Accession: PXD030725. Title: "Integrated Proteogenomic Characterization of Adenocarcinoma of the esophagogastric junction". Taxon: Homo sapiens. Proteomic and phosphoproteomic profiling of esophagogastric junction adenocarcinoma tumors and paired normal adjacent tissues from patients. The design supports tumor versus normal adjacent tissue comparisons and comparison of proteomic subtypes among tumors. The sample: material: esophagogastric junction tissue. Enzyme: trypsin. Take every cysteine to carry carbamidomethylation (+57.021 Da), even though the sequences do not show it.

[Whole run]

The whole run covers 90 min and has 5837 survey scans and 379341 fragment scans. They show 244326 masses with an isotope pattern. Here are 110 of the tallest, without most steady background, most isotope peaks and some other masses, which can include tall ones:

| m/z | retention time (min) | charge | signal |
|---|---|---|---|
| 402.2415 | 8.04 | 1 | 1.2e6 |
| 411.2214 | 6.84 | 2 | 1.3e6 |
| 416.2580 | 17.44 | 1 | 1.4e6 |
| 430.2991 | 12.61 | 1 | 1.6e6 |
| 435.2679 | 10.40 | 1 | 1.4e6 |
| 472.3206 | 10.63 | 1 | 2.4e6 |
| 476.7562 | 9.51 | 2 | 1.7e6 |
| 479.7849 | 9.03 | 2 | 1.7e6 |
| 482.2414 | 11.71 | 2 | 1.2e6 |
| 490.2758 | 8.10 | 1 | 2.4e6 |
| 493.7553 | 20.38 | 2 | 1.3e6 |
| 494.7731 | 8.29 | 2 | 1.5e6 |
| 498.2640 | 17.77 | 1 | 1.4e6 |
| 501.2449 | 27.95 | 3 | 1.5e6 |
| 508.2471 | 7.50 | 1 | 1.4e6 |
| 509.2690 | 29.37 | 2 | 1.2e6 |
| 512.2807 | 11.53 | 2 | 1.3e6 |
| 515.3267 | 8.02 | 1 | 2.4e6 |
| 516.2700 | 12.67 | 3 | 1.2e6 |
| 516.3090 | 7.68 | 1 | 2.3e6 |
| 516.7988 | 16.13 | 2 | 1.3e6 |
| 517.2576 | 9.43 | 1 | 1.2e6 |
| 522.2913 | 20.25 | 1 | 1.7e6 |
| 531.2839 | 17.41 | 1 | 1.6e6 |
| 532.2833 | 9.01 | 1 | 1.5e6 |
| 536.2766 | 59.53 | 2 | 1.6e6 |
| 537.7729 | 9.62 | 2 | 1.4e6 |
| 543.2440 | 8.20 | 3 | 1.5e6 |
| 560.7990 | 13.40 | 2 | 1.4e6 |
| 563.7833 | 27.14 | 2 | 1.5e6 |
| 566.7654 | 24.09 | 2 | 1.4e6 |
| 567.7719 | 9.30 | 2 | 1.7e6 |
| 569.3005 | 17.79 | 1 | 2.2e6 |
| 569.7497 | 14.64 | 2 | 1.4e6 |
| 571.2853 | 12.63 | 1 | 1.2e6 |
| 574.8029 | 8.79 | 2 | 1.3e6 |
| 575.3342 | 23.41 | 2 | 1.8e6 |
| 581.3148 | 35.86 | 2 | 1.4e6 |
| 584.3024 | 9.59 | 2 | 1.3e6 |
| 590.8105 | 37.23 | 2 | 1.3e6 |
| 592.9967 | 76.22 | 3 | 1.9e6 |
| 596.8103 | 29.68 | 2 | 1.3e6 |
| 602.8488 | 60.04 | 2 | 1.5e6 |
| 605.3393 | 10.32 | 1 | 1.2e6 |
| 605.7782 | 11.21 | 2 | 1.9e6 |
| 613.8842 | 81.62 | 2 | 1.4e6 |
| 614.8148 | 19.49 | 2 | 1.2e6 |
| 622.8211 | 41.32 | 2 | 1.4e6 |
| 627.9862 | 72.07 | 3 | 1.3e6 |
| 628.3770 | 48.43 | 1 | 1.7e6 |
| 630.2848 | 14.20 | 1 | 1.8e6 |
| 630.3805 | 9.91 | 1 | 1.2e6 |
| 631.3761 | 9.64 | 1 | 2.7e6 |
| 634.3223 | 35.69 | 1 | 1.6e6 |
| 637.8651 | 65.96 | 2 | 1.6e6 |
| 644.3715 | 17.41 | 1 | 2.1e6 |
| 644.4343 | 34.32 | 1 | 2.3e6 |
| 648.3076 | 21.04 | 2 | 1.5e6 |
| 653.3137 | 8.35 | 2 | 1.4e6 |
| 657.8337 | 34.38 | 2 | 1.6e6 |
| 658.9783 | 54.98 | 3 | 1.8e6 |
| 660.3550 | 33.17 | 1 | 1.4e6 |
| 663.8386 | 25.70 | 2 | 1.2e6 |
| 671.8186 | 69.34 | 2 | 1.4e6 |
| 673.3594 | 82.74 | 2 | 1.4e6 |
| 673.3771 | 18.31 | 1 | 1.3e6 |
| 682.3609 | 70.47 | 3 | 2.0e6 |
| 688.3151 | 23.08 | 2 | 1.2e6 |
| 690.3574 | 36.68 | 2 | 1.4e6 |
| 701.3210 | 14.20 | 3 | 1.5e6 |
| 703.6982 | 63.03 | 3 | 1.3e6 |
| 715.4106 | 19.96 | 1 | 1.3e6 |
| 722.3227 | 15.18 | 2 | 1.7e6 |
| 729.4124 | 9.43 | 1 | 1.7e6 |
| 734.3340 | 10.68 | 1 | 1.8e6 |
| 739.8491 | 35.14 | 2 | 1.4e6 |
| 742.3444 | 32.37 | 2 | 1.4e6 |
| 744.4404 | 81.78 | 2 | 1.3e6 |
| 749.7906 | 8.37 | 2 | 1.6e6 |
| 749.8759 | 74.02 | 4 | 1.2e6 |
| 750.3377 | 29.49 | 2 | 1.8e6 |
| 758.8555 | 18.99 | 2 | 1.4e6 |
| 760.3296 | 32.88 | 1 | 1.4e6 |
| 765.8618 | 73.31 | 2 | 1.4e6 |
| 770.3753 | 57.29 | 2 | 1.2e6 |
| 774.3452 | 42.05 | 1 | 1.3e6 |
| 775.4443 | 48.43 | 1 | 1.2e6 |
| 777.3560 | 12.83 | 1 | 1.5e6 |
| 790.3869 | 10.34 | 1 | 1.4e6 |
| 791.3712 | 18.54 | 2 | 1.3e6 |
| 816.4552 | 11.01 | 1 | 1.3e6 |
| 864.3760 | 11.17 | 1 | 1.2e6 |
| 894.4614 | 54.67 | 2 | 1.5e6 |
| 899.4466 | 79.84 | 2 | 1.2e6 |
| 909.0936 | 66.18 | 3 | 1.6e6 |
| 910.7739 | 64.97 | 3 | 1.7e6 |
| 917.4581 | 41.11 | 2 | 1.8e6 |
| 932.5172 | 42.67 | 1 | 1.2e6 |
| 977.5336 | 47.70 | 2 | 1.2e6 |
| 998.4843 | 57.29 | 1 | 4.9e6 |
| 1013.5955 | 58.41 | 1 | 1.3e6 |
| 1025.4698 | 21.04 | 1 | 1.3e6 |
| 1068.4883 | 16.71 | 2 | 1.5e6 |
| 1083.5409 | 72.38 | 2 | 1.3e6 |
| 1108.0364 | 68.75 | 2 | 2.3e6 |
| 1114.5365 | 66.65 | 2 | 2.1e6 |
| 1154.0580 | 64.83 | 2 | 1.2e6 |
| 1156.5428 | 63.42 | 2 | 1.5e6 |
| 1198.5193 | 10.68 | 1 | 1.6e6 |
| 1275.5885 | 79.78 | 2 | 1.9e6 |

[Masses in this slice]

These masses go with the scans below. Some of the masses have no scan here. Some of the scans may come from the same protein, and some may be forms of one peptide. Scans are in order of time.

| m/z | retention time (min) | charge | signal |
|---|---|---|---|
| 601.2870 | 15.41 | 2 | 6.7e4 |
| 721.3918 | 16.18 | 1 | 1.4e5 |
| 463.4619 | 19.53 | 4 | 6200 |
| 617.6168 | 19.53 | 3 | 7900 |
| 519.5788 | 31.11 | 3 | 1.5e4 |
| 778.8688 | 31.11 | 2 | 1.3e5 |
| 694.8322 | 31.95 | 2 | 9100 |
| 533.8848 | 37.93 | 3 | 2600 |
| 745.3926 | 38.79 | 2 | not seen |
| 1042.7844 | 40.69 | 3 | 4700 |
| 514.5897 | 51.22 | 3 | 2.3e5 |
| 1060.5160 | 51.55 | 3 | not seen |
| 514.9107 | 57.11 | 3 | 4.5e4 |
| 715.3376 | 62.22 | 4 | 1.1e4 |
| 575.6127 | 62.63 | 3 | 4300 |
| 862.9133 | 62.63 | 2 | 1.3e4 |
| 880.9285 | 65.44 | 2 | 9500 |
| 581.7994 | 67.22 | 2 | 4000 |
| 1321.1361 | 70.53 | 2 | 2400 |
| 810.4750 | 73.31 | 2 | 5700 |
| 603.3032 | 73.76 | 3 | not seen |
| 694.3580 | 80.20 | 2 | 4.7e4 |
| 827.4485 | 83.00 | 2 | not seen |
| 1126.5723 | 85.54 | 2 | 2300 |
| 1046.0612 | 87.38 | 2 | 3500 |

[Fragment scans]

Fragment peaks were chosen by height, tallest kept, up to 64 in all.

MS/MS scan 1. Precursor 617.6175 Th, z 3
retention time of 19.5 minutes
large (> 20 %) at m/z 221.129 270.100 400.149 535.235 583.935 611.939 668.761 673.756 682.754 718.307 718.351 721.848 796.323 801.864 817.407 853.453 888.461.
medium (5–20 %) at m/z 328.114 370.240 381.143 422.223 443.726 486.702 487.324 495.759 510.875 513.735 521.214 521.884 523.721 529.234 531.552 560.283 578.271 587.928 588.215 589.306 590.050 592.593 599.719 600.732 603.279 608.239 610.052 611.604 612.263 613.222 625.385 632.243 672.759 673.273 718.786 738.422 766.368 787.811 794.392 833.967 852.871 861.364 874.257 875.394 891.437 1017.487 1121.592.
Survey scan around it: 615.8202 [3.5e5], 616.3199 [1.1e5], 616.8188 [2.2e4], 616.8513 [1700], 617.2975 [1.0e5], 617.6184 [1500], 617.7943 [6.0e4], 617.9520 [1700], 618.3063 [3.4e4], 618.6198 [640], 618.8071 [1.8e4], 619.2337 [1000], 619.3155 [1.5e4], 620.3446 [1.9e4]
Best hit: TFCHWEHDNHVQLK (99%)
Fragment ions: 221.129 [a2]; 487.324 [y4]; 495.759 [y8 2+]; 560.283 [y9 2+]; 583.935 [y13 3+]; 611.604 [precursor-H2O 3+]; 611.939 [precursor-NH3 3+]; 673.756 [b10-H2O 2+]; 682.754 [b10 2+]; 721.848 [y11 2+]; 738.422 [y6]; 787.811 [b12-NH3 2+]; 796.323 [b12 2+]; 801.864 [y12 2+]; 852.871 [b13 2+]; 853.453 [y7]; 875.394 [y13 2+]

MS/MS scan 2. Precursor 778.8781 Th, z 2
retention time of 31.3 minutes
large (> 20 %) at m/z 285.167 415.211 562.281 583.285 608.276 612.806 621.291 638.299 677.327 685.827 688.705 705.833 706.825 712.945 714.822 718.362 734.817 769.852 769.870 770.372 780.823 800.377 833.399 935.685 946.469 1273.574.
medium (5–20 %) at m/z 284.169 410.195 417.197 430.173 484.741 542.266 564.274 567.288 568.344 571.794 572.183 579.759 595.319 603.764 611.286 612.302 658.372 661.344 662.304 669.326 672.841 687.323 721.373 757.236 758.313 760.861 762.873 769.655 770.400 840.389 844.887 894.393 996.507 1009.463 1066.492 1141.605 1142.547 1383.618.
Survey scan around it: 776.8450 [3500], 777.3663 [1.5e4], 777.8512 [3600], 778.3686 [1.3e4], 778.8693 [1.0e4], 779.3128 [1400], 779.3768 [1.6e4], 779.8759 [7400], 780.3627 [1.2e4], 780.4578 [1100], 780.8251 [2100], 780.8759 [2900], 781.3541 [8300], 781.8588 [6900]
Best hit: SVETGHLDGVFMHK (99%)
Fragment ions: 284.169 [y2]; 415.211 [y3]; 417.197 [b4]; 542.266 [y9 2+]; 562.281 [y4]; 583.285 [a6]; 611.286 [b6]; 612.302 [y11-H2O 2+]; 612.806 [y11-NH3 2+]; 661.344 [y5]; 677.327 [y12-NH3 2+]; 685.827 [y12 2+]; 705.833 [b13 2+]; 718.362 [y6]; 769.870 [precursor-H2O 2+]; 770.372 [precursor-NH3 2+]; 833.399 [y7]; 946.469 [y8]; 1142.547 [b11]; 1273.574 [b12]

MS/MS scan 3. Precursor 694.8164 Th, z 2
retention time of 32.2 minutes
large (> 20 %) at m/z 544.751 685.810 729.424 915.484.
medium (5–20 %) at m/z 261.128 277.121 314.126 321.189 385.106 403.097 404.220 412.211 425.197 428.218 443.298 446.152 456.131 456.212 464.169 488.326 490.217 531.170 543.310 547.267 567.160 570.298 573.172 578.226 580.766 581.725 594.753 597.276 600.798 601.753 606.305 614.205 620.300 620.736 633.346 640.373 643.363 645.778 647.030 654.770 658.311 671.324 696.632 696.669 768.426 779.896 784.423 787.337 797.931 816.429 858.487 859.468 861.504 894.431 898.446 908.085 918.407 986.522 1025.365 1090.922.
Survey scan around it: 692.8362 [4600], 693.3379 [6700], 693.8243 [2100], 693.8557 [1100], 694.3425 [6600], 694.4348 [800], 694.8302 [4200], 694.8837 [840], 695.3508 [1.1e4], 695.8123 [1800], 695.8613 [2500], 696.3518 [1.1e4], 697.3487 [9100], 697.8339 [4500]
Best hit: GDDDAGEGPSSLIR (85%); else another sequence or form (15%)
Fragment ions: 385.106 [b4-H2O]; 456.131 [b5-H2O]; 488.326 [y4]; 531.170 [b6]; 685.810 [precursor-H2O 2+]; 729.424 [y7]; 898.446 [y9-NH3]; 915.484 [y9]; 986.522 [y10]

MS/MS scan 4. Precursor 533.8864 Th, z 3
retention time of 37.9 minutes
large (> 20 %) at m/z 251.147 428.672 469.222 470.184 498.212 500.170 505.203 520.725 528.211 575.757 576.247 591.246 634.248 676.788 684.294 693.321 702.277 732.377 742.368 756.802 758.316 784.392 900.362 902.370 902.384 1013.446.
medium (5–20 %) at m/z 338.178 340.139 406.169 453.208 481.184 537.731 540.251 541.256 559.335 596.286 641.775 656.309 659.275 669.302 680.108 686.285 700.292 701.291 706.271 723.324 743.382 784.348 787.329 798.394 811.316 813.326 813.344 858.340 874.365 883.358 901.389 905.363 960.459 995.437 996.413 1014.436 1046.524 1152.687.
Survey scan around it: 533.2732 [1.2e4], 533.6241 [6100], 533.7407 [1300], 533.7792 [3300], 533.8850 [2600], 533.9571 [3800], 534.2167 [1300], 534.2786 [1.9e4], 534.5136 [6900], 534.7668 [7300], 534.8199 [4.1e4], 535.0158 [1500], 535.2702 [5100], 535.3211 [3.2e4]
Best hit: SCAMHLSEWYCR (99%)
Fragment ions: 469.222 [MHLS internal]; 481.184 [y3-NH3]; 498.212 [y3]; 500.170 [CAMH internal]; 528.211 [precursor-NH3 3+]; 575.757 [y8 2+]; 676.788 [y10 2+]; 684.294 [y4]; 700.292 [b6]; 756.802 [y11 2+]; 787.329 [b7]; 813.344 [y5]; 900.362 [y6]; 995.437 [y7-H2O]; 996.413 [y7-NH3]; 1013.446 [y7]

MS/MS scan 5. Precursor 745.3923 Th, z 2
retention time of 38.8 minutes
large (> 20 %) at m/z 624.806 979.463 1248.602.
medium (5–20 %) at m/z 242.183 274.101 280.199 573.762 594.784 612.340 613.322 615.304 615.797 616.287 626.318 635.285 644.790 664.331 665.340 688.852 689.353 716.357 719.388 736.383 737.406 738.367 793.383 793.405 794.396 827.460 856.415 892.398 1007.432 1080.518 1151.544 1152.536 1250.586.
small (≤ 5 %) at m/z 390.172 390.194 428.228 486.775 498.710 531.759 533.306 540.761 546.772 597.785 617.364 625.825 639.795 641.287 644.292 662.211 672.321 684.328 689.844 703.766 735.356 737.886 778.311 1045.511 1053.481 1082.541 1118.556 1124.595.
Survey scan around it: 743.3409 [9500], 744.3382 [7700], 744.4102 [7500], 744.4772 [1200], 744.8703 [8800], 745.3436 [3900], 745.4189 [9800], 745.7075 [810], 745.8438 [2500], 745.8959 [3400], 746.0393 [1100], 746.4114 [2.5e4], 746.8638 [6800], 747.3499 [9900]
Best hit: IKPATWETGISMR (99%)
Fragment ions: 242.183 [b2]; 531.759 [y9-H2O 2+]; 540.761 [y9 2+]; 615.797 [y11-H2O 2+]; 616.287 [y11-NH3 2+]; 624.806 [y11 2+]; 688.852 [y12 2+]; 689.353 [y12 2+ iso1]; 736.383 [precursor-H2O 2+]; 793.383 [y7]; 979.463 [y8]; 1080.518 [y9]; 1151.544 [y10]; 1248.602 [y11]

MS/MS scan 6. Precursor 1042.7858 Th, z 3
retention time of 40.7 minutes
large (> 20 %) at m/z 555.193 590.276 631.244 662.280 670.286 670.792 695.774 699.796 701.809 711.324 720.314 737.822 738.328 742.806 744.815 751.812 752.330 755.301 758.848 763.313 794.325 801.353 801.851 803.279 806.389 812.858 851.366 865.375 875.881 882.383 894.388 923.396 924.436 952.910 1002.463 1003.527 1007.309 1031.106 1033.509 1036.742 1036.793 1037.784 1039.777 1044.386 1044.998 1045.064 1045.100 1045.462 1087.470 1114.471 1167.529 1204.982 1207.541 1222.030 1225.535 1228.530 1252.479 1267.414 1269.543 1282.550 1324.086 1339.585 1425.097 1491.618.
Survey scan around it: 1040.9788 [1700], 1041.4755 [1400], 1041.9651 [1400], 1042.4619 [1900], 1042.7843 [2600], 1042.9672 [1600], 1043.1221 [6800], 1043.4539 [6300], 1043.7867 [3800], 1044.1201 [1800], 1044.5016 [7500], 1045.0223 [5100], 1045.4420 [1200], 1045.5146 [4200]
Best hit: YCGHLYGLGSGSSYVQN(deam)GTGNAYEEEANK (70%); else YCGHLYGLGSGSSYVQNGTGNAYEEEANK selected as M+1 (15%); else another sequence or form (15%)
Fragment ions (first sequence): 590.276 [y5]; 670.286 [b13 2+]; 742.806 [b14-H2O 2+]; 751.812 [b14 2+]; 763.313 [y14 2+]; 794.325 [b6]; 801.353 [b15 2+]; 801.851 [b15 2+ iso1]; 812.858 [y15 2+]; 851.366 [b7]; 865.375 [b16 2+]; 882.383 [y7]; 894.388 [y16 2+]; 1036.793 [precursor-H2O 3+]; 1087.470 [b21 2+]; 1114.471 [b22-NH3 2+]; 1207.541 [y11-H2O]; 1225.535 [y11]; 1282.550 [y12]; 1339.585 [b13]; 1425.097 [b27-NH3 2+]

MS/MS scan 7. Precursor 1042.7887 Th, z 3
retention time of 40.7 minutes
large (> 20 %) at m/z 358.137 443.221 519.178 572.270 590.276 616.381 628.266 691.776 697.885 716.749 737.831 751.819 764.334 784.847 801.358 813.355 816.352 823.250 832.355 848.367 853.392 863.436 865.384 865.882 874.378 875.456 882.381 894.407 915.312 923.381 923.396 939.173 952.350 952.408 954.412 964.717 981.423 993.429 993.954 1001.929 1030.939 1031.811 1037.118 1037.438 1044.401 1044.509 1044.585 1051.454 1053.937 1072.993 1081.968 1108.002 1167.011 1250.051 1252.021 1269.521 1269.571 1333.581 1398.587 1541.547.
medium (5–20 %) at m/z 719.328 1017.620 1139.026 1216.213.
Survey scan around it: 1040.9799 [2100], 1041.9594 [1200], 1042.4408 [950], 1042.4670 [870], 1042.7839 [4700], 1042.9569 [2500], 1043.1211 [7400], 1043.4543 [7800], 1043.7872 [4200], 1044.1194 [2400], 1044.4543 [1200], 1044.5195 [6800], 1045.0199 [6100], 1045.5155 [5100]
Best hit: YCGHLYGLGSGSSYVQN(deam)GTGNAYEEEANK (75%); else YCGHLYGLGSGSSYVQNGTGN(deam)AYEEEANK (5%); else YCGHLYGLGSGSSYVQ(deam)NGTGNAYEEEANK (5%); else another sequence or form (15%)
Fragment ions (first sequence): 443.221 [y4-H2O]; 572.270 [y5-H2O]; 590.276 [y5]; 719.328 [y6]; 751.819 [b14 2+]; 801.358 [b15 2+]; 865.384 [b16 2+]; 882.381 [y7]; 894.407 [y16 2+]; 981.423 [y18 2+]; 993.429 [b19-NH3 2+]; 1001.929 [b19 2+]; 1037.118 [precursor-NH3 3+]; 1081.968 [y21 2+]; 1167.011 [y23 2+]; 1333.581 [b25 2+]

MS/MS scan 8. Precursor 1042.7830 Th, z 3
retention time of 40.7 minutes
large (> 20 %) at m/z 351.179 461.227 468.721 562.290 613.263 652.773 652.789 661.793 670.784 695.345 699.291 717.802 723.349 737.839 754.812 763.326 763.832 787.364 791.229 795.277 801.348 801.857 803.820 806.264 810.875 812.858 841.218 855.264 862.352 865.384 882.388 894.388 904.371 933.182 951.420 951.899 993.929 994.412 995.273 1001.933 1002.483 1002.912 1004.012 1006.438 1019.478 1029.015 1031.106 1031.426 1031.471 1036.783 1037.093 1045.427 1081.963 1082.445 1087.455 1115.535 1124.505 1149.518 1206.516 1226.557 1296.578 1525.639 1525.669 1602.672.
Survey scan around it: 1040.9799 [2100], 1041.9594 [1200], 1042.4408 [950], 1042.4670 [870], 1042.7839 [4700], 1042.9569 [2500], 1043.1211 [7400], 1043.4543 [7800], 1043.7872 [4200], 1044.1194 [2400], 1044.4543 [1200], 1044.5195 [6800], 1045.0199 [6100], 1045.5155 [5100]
Best hit: YCGHLYGLGSGSSYVQN(deam)GTGNAYEEEANK (45%); else another sequence or form (55%)
Fragment ions: 461.227 [y4]; 613.263 [y11 2+]; 699.291 [y13 2+]; 754.812 [y14-NH3 2+]; 763.326 [y14 2+]; 801.348 [b15 2+]; 812.858 [y15 2+]; 865.384 [b16 2+]; 882.388 [y7]; 894.388 [y16 2+]; 951.420 [b18 2+]; 1001.933 [b19 2+]; 1036.783 [precursor-H2O 3+]; 1037.093 [precursor-NH3 3+]; 1081.963 [y21 2+]; 1087.455 [b21 2+]; 1124.505 [y10]; 1296.578 [y25-NH3 2+]; 1525.639 [y14]

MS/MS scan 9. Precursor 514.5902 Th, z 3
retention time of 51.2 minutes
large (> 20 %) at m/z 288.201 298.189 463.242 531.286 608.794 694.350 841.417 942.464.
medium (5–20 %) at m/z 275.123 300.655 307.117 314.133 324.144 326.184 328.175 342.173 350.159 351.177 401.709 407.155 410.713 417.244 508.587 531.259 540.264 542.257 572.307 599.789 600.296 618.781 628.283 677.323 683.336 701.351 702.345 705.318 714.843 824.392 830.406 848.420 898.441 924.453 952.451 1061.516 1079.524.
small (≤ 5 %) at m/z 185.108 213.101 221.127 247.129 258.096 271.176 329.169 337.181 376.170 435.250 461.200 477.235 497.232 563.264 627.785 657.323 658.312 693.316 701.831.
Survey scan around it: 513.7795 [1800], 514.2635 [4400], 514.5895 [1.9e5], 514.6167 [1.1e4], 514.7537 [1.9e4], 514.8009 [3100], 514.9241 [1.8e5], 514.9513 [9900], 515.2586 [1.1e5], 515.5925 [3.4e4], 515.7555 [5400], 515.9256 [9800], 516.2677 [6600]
Best hit: IWYHTFYNELR (99%)
Fragment ions: 271.176 [y2-NH3]; 288.201 [y2]; 300.655 [b4 2+]; 342.173 [b5-H2O 2+]; 351.177 [b5 2+]; 407.155 [YNE internal]; 417.244 [y3]; 463.242 [b3]; 497.232 [b7-H2O 2+]; 508.587 [precursor-H2O 3+]; 531.259 [y8-H2O 2+]; 531.286 [y4]; 540.264 [y8 2+]; 563.264 [b8 2+]; 600.296 [b4]; 618.781 [b9-H2O 2+]; 627.785 [b9 2+]; 628.283 [b9 2+ iso1]; 677.323 [y5-NH3]; 683.336 [b5-H2O]; 694.350 [y5]; 701.351 [b5]; 714.843 [y10 2+]; 824.392 [y6-NH3]; 830.406 [b6-H2O]; 841.417 [y6]; 848.420 [b6]; 924.453 [y7-H2O]; 942.464 [y7]; 1061.516 [y8-H2O]; 1079.524 [y8]

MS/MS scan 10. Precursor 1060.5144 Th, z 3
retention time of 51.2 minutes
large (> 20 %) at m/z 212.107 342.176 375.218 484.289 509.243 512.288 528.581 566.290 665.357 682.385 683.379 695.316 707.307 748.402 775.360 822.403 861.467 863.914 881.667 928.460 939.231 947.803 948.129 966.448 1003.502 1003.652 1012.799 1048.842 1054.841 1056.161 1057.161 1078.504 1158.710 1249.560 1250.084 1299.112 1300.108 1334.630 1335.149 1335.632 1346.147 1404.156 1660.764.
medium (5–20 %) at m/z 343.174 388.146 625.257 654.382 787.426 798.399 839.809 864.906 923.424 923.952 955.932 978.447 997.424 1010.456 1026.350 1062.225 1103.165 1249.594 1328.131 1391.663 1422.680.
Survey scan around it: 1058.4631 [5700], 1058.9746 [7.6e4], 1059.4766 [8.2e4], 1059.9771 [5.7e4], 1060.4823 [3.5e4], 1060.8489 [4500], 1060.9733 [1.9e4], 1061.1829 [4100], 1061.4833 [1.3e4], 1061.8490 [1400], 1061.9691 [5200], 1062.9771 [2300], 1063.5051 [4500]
Best hit: GNLGGIAVDDISINNHISQEDCAKPADLDK (60%); else another sequence or form (40%)
Fragment ions: 342.176 [b4]; 375.218 [y3]; 484.289 [a6]; 512.288 [b6]; 566.290 [b7-NH3]; 665.357 [b8-NH3]; 682.385 [b8]; 695.316 [y12 2+]; 863.914 [y15 2+]; 1054.841 [precursor-NH3 3+]; 1249.560 [y22 2+]; 1299.112 [y23 2+]; 1334.630 [y24 2+]

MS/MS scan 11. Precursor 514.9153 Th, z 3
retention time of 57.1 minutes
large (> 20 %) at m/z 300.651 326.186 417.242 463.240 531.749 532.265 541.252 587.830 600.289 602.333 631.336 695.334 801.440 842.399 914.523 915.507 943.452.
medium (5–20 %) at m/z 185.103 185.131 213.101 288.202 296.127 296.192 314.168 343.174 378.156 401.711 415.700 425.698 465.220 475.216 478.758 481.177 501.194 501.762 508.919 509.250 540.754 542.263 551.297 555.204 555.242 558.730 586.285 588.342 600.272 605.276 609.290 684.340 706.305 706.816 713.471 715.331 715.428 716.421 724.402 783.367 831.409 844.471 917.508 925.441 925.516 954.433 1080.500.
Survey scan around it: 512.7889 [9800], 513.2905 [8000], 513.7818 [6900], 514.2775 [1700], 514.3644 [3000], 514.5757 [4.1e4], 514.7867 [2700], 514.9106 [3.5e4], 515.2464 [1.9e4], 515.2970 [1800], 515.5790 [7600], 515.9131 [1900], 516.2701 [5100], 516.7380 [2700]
Against scan 9, this peptide measures about 0.98 Da heavier. Recurring here: scan 9's b3, b4, b4 2+, y2 and y3. Shifted by that mass: that scan's y4 to 532.265, y5 to 695.334, y6 to 842.399, y7 to 943.452, y8 to 1080.500.
Best hit: IWYHTFYN(deam)ELR (99%)
Fragment ions: 288.202 [y2]; 300.651 [b4 2+]; 415.700 [b6-H2O 2+]; 417.242 [y3]; 463.240 [b3]; 508.919 [precursor-H2O 3+]; 509.250 [precursor-NH3 3+]; 531.749 [y8-H2O 2+]; 532.265 [y4]; 540.754 [y8 2+]; 555.204 [FYN(deam)E internal]; 555.242 [b8-NH3 2+]; 600.289 [b4]; 695.334 [y5]; 706.816 [y10-NH3 2+]; 715.331 [y10 2+]; 842.399 [y6]; 925.441 [y7-H2O]; 943.452 [y7]; 1080.500 [y8]

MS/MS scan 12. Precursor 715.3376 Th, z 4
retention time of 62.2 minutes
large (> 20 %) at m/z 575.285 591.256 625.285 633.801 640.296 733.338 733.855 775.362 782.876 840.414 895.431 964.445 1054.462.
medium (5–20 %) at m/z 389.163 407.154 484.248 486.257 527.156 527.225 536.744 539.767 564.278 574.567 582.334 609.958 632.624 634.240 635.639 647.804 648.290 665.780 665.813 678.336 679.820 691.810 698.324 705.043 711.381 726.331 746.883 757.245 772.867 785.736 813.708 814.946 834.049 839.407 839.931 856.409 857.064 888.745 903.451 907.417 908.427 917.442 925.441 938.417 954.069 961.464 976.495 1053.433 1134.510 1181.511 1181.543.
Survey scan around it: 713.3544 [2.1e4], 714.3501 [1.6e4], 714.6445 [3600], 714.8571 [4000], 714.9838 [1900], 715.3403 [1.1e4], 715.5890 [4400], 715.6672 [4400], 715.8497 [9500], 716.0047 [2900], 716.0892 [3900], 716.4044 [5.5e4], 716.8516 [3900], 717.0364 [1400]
Best hit: YQKPEEYDQLVWMAIGHQGDHWK (99%)
Fragment ions: 389.163 [WMA internal]; 407.154 [YDQ internal]; 527.225 [b8 2+]; 591.256 [b9 2+]; 625.285 [y5-NH3]; 640.296 [y11 2+]; 647.804 [b10 2+]; 733.338 [y12 2+]; 775.362 [b6]; 782.876 [y13 2+]; 813.708 [y20 3+]; 839.407 [y14 2+]; 856.409 [y21 3+]; 903.451 [y15 2+]; 907.417 [y7]; 938.417 [b7]; 964.445 [y8]; 1053.433 [b8]; 1181.511 [b9]

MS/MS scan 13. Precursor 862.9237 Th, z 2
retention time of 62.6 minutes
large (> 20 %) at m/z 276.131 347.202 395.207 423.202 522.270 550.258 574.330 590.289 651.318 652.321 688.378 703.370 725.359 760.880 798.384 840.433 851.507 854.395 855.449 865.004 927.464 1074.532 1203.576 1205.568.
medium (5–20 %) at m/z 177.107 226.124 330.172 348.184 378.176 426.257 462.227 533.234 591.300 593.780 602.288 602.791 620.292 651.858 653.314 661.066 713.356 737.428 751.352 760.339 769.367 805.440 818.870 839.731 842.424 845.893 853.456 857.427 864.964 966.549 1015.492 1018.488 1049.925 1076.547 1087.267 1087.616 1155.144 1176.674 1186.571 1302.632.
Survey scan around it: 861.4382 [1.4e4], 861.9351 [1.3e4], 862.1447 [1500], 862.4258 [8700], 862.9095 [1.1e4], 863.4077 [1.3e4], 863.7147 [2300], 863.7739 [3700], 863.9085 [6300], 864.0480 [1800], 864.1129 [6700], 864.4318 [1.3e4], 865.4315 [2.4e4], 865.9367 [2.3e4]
Best hit: GFAFVEFSHLQDATR (99%)
Fragment ions: 276.131 [b3]; 330.172 [y3-NH3]; 347.202 [y3]; 395.207 [a4]; 423.202 [b4]; 462.227 [y4]; 522.270 [b5]; 590.289 [y5]; 593.780 [y10-NH3 2+]; 602.288 [y10 2+]; 602.791 [y10 2+ iso1]; 651.318 [b6]; 703.370 [y6]; 725.359 [y12 2+]; 760.880 [y13 2+]; 798.384 [b7]; 840.433 [y7]; 854.395 [precursor-NH3 2+]; 927.464 [y8]; 1074.532 [y9]; 1203.576 [y10]; 1302.632 [y11]

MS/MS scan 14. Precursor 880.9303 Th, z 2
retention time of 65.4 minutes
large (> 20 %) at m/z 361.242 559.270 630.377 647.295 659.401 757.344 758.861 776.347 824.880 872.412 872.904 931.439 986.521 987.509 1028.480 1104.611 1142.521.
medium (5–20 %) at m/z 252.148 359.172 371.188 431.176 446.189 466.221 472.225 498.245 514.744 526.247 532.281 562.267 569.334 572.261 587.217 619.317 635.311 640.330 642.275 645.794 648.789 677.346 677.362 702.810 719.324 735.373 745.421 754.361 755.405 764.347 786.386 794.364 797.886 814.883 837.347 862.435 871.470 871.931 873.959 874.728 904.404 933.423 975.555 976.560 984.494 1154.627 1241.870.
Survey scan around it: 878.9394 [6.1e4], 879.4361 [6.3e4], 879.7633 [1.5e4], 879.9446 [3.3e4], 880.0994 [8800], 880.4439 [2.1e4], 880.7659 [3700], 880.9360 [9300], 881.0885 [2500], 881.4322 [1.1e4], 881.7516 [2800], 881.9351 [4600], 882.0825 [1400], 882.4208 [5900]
Best hit: IMINFNPHFDLEDR (99%)
Fragment ions: 359.172 [MIN internal]; 466.221 [y7 2+]; 514.744 [y8 2+]; 532.281 [y4]; 619.317 [b5]; 647.295 [y5]; 758.861 [y12 2+]; 776.347 [y6-H2O]; 794.364 [y6]; 871.931 [precursor-H2O 2+]; 872.412 [precursor-NH3 2+]; 931.439 [y7]; 1028.480 [y8]; 1142.521 [y9]

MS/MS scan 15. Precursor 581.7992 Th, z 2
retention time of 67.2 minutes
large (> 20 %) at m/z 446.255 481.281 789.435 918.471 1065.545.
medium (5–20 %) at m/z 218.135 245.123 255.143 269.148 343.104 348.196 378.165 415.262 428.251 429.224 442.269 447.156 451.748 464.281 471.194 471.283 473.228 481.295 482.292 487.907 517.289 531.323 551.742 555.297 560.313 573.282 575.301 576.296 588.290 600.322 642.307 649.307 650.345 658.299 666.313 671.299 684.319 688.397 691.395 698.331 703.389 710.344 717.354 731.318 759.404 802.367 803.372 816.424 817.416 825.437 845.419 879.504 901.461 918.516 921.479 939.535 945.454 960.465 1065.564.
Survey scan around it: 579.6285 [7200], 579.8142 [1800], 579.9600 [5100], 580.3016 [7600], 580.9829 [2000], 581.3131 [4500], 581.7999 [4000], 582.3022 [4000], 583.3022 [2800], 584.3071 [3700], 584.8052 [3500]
Best hit: PFETLEVEAK (99%)
Fragment ions: 378.165 [FET internal]; 428.251 [y4-H2O]; 446.255 [y4]; 573.282 [precursor-NH3 2+]; 575.301 [y5]; 688.397 [y6]; 717.354 [b6]; 789.435 [y7]; 816.424 [b7]; 901.461 [y8-NH3]; 918.471 [y8]; 945.454 [b8]; 1065.545 [y9]

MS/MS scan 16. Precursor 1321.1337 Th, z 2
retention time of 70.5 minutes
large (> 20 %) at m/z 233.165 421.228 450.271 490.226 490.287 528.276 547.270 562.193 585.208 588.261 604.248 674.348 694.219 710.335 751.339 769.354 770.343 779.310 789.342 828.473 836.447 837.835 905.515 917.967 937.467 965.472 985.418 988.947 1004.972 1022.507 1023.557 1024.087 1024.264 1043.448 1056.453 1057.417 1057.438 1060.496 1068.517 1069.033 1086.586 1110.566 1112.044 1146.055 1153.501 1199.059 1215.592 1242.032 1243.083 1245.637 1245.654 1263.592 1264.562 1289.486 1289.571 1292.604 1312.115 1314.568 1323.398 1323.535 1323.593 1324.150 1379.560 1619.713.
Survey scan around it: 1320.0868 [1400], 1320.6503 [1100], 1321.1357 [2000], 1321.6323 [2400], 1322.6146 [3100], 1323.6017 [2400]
Best hit: SAYSVFNPGCEAIQGTLTAEQLER (60%); else another sequence or form (40%)
Fragment ions: 490.226 [b5-H2O]; 528.276 [y4-NH3]; 674.348 [y5]; 751.339 [b7-H2O]; 769.354 [b7]; 1245.637 [y11]; 1312.115 [precursor-H2O 2+]

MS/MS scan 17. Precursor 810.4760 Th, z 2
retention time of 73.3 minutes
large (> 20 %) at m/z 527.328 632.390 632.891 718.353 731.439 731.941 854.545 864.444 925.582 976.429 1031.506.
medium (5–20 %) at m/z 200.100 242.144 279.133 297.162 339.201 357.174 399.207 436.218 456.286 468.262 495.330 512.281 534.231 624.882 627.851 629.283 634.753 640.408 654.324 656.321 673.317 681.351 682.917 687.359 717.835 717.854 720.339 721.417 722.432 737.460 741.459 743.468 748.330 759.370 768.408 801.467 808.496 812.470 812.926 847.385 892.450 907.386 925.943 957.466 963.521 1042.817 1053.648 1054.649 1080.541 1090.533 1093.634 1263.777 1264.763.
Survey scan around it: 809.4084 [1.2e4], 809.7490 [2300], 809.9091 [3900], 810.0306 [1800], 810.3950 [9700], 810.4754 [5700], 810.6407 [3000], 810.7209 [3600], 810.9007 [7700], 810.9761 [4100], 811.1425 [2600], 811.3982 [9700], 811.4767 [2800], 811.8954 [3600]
Best hit: SAPTPIQALTLAPAIR (99%)
Fragment ions: 339.201 [PIQ internal]; 357.174 [b4]; 436.218 [b5-H2O]; 456.286 [y4]; 527.328 [y5]; 632.390 [y12 2+]; 632.891 [y12 2+ iso1]; 640.408 [y6]; 682.917 [y13 2+]; 722.432 [y14-H2O 2+]; 731.439 [y14 2+]; 731.941 [y14 2+ iso1]; 741.459 [y7]; 801.467 [precursor-H2O 2+]; 854.545 [y8]; 925.582 [y9]; 963.521 [b10-NH3]; 1053.648 [y10]; 1054.649 [y10 iso1]; 1093.634 [b11]; 1263.777 [y12]

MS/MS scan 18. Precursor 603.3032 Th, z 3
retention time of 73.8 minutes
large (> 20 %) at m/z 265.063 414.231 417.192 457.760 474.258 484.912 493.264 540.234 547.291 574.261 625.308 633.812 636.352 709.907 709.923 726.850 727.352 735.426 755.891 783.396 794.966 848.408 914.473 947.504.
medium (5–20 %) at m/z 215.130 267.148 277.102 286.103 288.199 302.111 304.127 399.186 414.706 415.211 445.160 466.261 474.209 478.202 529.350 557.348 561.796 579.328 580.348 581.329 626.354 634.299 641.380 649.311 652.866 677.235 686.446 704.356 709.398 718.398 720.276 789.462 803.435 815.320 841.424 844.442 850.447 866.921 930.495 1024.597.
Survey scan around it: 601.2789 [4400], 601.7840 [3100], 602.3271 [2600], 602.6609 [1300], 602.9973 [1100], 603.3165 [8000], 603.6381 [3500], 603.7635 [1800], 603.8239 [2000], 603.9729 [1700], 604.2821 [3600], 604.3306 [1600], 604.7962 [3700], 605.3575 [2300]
Best hit: LEIWDGFPDVGPHIGR (99%)
Fragment ions: 474.258 [y9 2+]; 579.328 [y5]; 625.308 [y12-NH3 2+]; 633.812 [y12 2+]; 636.352 [y6]; 718.398 [y7-NH3]; 726.850 [y13 2+]; 727.352 [y13 2+ iso1]; 735.426 [y7]; 783.396 [y14 2+]; 850.447 [y8]; 947.504 [y9]

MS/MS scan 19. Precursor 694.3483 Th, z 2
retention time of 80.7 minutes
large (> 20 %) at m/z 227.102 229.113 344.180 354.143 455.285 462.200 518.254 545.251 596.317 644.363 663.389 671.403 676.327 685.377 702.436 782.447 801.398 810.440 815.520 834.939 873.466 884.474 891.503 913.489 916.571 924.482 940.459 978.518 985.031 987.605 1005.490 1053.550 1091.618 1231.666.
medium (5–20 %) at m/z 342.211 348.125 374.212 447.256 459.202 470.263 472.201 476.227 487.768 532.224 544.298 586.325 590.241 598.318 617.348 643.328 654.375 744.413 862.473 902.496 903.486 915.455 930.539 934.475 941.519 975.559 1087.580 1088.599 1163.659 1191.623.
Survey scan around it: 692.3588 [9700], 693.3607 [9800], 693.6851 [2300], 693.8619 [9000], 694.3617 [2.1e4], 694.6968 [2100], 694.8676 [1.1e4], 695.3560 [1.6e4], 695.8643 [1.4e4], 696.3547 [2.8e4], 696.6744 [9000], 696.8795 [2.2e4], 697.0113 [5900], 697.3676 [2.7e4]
Best hit: LDLIAQQMMPEV (75%); else another sequence or form (25%)
Fragment ions: 344.180 [y3]; 455.285 [b4]; 654.375 [b6]; 782.447 [b7]; 913.489 [b8]

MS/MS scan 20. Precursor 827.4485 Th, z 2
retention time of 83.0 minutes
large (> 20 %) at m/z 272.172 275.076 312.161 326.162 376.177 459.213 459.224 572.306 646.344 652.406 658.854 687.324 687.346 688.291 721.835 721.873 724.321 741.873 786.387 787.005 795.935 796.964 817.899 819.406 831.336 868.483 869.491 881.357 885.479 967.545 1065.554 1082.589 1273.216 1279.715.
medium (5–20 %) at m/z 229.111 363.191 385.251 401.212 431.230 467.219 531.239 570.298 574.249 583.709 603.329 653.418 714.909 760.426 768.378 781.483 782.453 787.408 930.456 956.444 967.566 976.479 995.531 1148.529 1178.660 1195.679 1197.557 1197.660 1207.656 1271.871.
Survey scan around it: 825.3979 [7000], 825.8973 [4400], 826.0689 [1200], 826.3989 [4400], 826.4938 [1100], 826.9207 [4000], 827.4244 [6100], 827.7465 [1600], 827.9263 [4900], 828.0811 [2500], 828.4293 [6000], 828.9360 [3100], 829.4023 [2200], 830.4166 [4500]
Best hit: (+26)-IGDFIDVSEGPLIPR (90%)
Fragment ions: 272.172 [y2]; 312.161 [b3]; 385.251 [y3]; 431.230 [a4]; 459.224 [b4]; 572.306 [b5]; 652.406 [y6]; 687.324 [b6]; 768.378 [b7-H2O]; 868.483 [y8]; 967.566 [y9]; 1065.554 [y10-NH3]; 1082.589 [y10]; 1178.660 [y11-NH3]; 1195.679 [y11]

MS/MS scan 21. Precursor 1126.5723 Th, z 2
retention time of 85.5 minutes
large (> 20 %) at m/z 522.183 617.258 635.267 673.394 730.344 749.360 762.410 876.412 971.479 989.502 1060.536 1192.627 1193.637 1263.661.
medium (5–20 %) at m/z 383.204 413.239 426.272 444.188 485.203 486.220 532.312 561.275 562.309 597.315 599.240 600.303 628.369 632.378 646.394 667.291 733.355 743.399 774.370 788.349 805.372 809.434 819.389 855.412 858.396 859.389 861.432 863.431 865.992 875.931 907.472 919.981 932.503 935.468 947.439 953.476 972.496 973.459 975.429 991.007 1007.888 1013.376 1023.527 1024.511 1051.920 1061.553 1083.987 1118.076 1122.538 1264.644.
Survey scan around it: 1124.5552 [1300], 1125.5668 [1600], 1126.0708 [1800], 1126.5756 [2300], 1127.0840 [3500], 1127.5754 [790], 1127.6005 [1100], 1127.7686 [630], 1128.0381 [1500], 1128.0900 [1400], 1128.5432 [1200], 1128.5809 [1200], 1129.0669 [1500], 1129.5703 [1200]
Best hit: STMDSILGALAPYAVLSSSNVR (90%)
Fragment ions: 522.183 [b5]; 617.258 [b6-H2O]; 635.267 [b6]; 730.344 [b7-H2O]; 762.410 [y7]; 805.372 [b8]; 858.396 [b9-H2O]; 865.992 [y17 2+]; 876.412 [b9]; 932.503 [y9]; 971.479 [b10-H2O]; 989.502 [b10]; 1023.527 [y20-H2O 2+]; 1060.536 [b11]; 1118.076 [precursor-NH3 2+]; 1192.627 [y11]; 1193.637 [y11 iso1]; 1263.661 [y12]

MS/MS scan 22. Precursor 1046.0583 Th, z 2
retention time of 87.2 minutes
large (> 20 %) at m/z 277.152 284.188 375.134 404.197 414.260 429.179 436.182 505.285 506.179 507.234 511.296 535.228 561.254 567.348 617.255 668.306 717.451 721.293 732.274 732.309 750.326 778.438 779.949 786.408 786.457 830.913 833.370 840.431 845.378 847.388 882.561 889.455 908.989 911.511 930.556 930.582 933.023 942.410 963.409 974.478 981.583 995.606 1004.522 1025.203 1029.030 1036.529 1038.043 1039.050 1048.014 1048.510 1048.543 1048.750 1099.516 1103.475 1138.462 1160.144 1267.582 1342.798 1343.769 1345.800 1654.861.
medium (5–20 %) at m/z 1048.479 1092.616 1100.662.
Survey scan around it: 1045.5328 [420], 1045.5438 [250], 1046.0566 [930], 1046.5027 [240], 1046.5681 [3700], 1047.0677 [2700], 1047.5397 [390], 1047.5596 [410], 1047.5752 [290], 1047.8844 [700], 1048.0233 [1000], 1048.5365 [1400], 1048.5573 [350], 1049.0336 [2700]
Best hit: FQQMDVLEGLNVLVTISGK (90%)
Fragment ions: 404.197 [b3]; 535.228 [b4]; 717.451 [y7]; 732.309 [b6-NH3]; 845.378 [b7-NH3]; 930.556 [y9]; 1048.479 [b9]; 1100.662 [y11]; 1342.798 [y13]

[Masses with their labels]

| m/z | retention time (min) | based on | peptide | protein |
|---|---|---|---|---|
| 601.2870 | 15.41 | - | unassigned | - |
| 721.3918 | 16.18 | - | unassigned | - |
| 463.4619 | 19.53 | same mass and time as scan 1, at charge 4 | TFCHWEHDNHVQLK | NRP1 |
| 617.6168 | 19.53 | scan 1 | TFCHWEHDNHVQLK | NRP1 |
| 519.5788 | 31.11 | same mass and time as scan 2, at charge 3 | SVETGHLDGVFMHK | MAP4K4 (or a close relative) |
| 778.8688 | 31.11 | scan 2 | SVETGHLDGVFMHK | MAP4K4 (or a close relative) |
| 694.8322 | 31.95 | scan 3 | GDDDAGEGPSSLIR | DDX24 |
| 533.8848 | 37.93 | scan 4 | SCAMHLSEWYCR | MRPL39 |
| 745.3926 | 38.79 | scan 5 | IKPATWETGISMR | NRP1 |
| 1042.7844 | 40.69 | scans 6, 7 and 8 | YCGHLYGLGSGSSYVQN(deam)GTGNAYEEEANK (site uncertain) | CNOT7 |
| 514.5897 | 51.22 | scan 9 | IWYHTFYNELR | ACTBL2 |
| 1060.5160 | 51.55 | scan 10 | GNLGGIAVDDISINNHISQEDCAKPADLDK (uncertain) | NRP1, if the peptide is right |
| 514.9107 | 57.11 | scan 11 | IWYHTFYN(deam)ELR | ACTBL2 |
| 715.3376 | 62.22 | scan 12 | YQKPEEYDQLVWMAIGHQGDHWK | NRP1 |
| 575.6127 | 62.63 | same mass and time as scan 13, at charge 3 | GFAFVEFSHLQDATR | RBM10 |
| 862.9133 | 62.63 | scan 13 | GFAFVEFSHLQDATR | RBM10 |
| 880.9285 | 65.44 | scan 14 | IMINFNPHFDLEDR | NRP1 |
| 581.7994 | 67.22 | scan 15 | PFETLEVEAK | MRPL39 |
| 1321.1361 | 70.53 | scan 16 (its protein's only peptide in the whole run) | SAYSVFNPGCEAIQGTLTAEQLER (uncertain) | SAYSD1, if the peptide is right (rests on one peptide) |
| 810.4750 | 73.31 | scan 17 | SAPTPIQALTLAPAIR | DDX24 |
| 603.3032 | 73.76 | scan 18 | LEIWDGFPDVGPHIGR | NRP1 |
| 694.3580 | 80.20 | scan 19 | LDLIAQQMMPEV (uncertain) | ATP6V1E1, if the peptide is right |
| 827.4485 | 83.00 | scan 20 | (+26)-IGDFIDVSEGPLIPR | MRPL39 |
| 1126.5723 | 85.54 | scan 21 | STMDSILGALAPYAVLSSSNVR | RBM10 |
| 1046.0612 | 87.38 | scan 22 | FQQMDVLEGLNVLVTISGK | MAP4K4 (or a close relative) |

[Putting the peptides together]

- Scans 1, 5, 12, 14 and 18: 5 peptides of Neuropilin-1 (NRP1, O14786). These scans cover residues 67-80, 211-226, 406-418, 659-672 and 742-764 of its 923 residues. Scan 10 may belong here too.
- Scans 2 and 22: 2 peptides of Mitogen-activated protein kinase kinase kinase kinase 4 (MAP4K4, O95819). These scans cover residues 967-985 and 1185-1198 of its 1239 residues. Each could also come from a close relative.
- Scans 3 and 17: 2 peptides of ATP-dependent RNA helicase DDX24 (DDX24, Q9GZR7). These scans cover residues 213-228 and 333-346 of its 859 residues.
- Scans 4, 15 and 20: 3 peptides of Large ribosomal subunit protein mL39 (MRPL39, Q9NYK5). These scans cover residues 90-101, 215-224 and 257-271 of its 338 residues.
- Scans 13 and 21: 2 peptides of RNA-binding protein 10 (RBM10, P98175). These scans cover residues 172-186 and 311-332 of its 930 residues.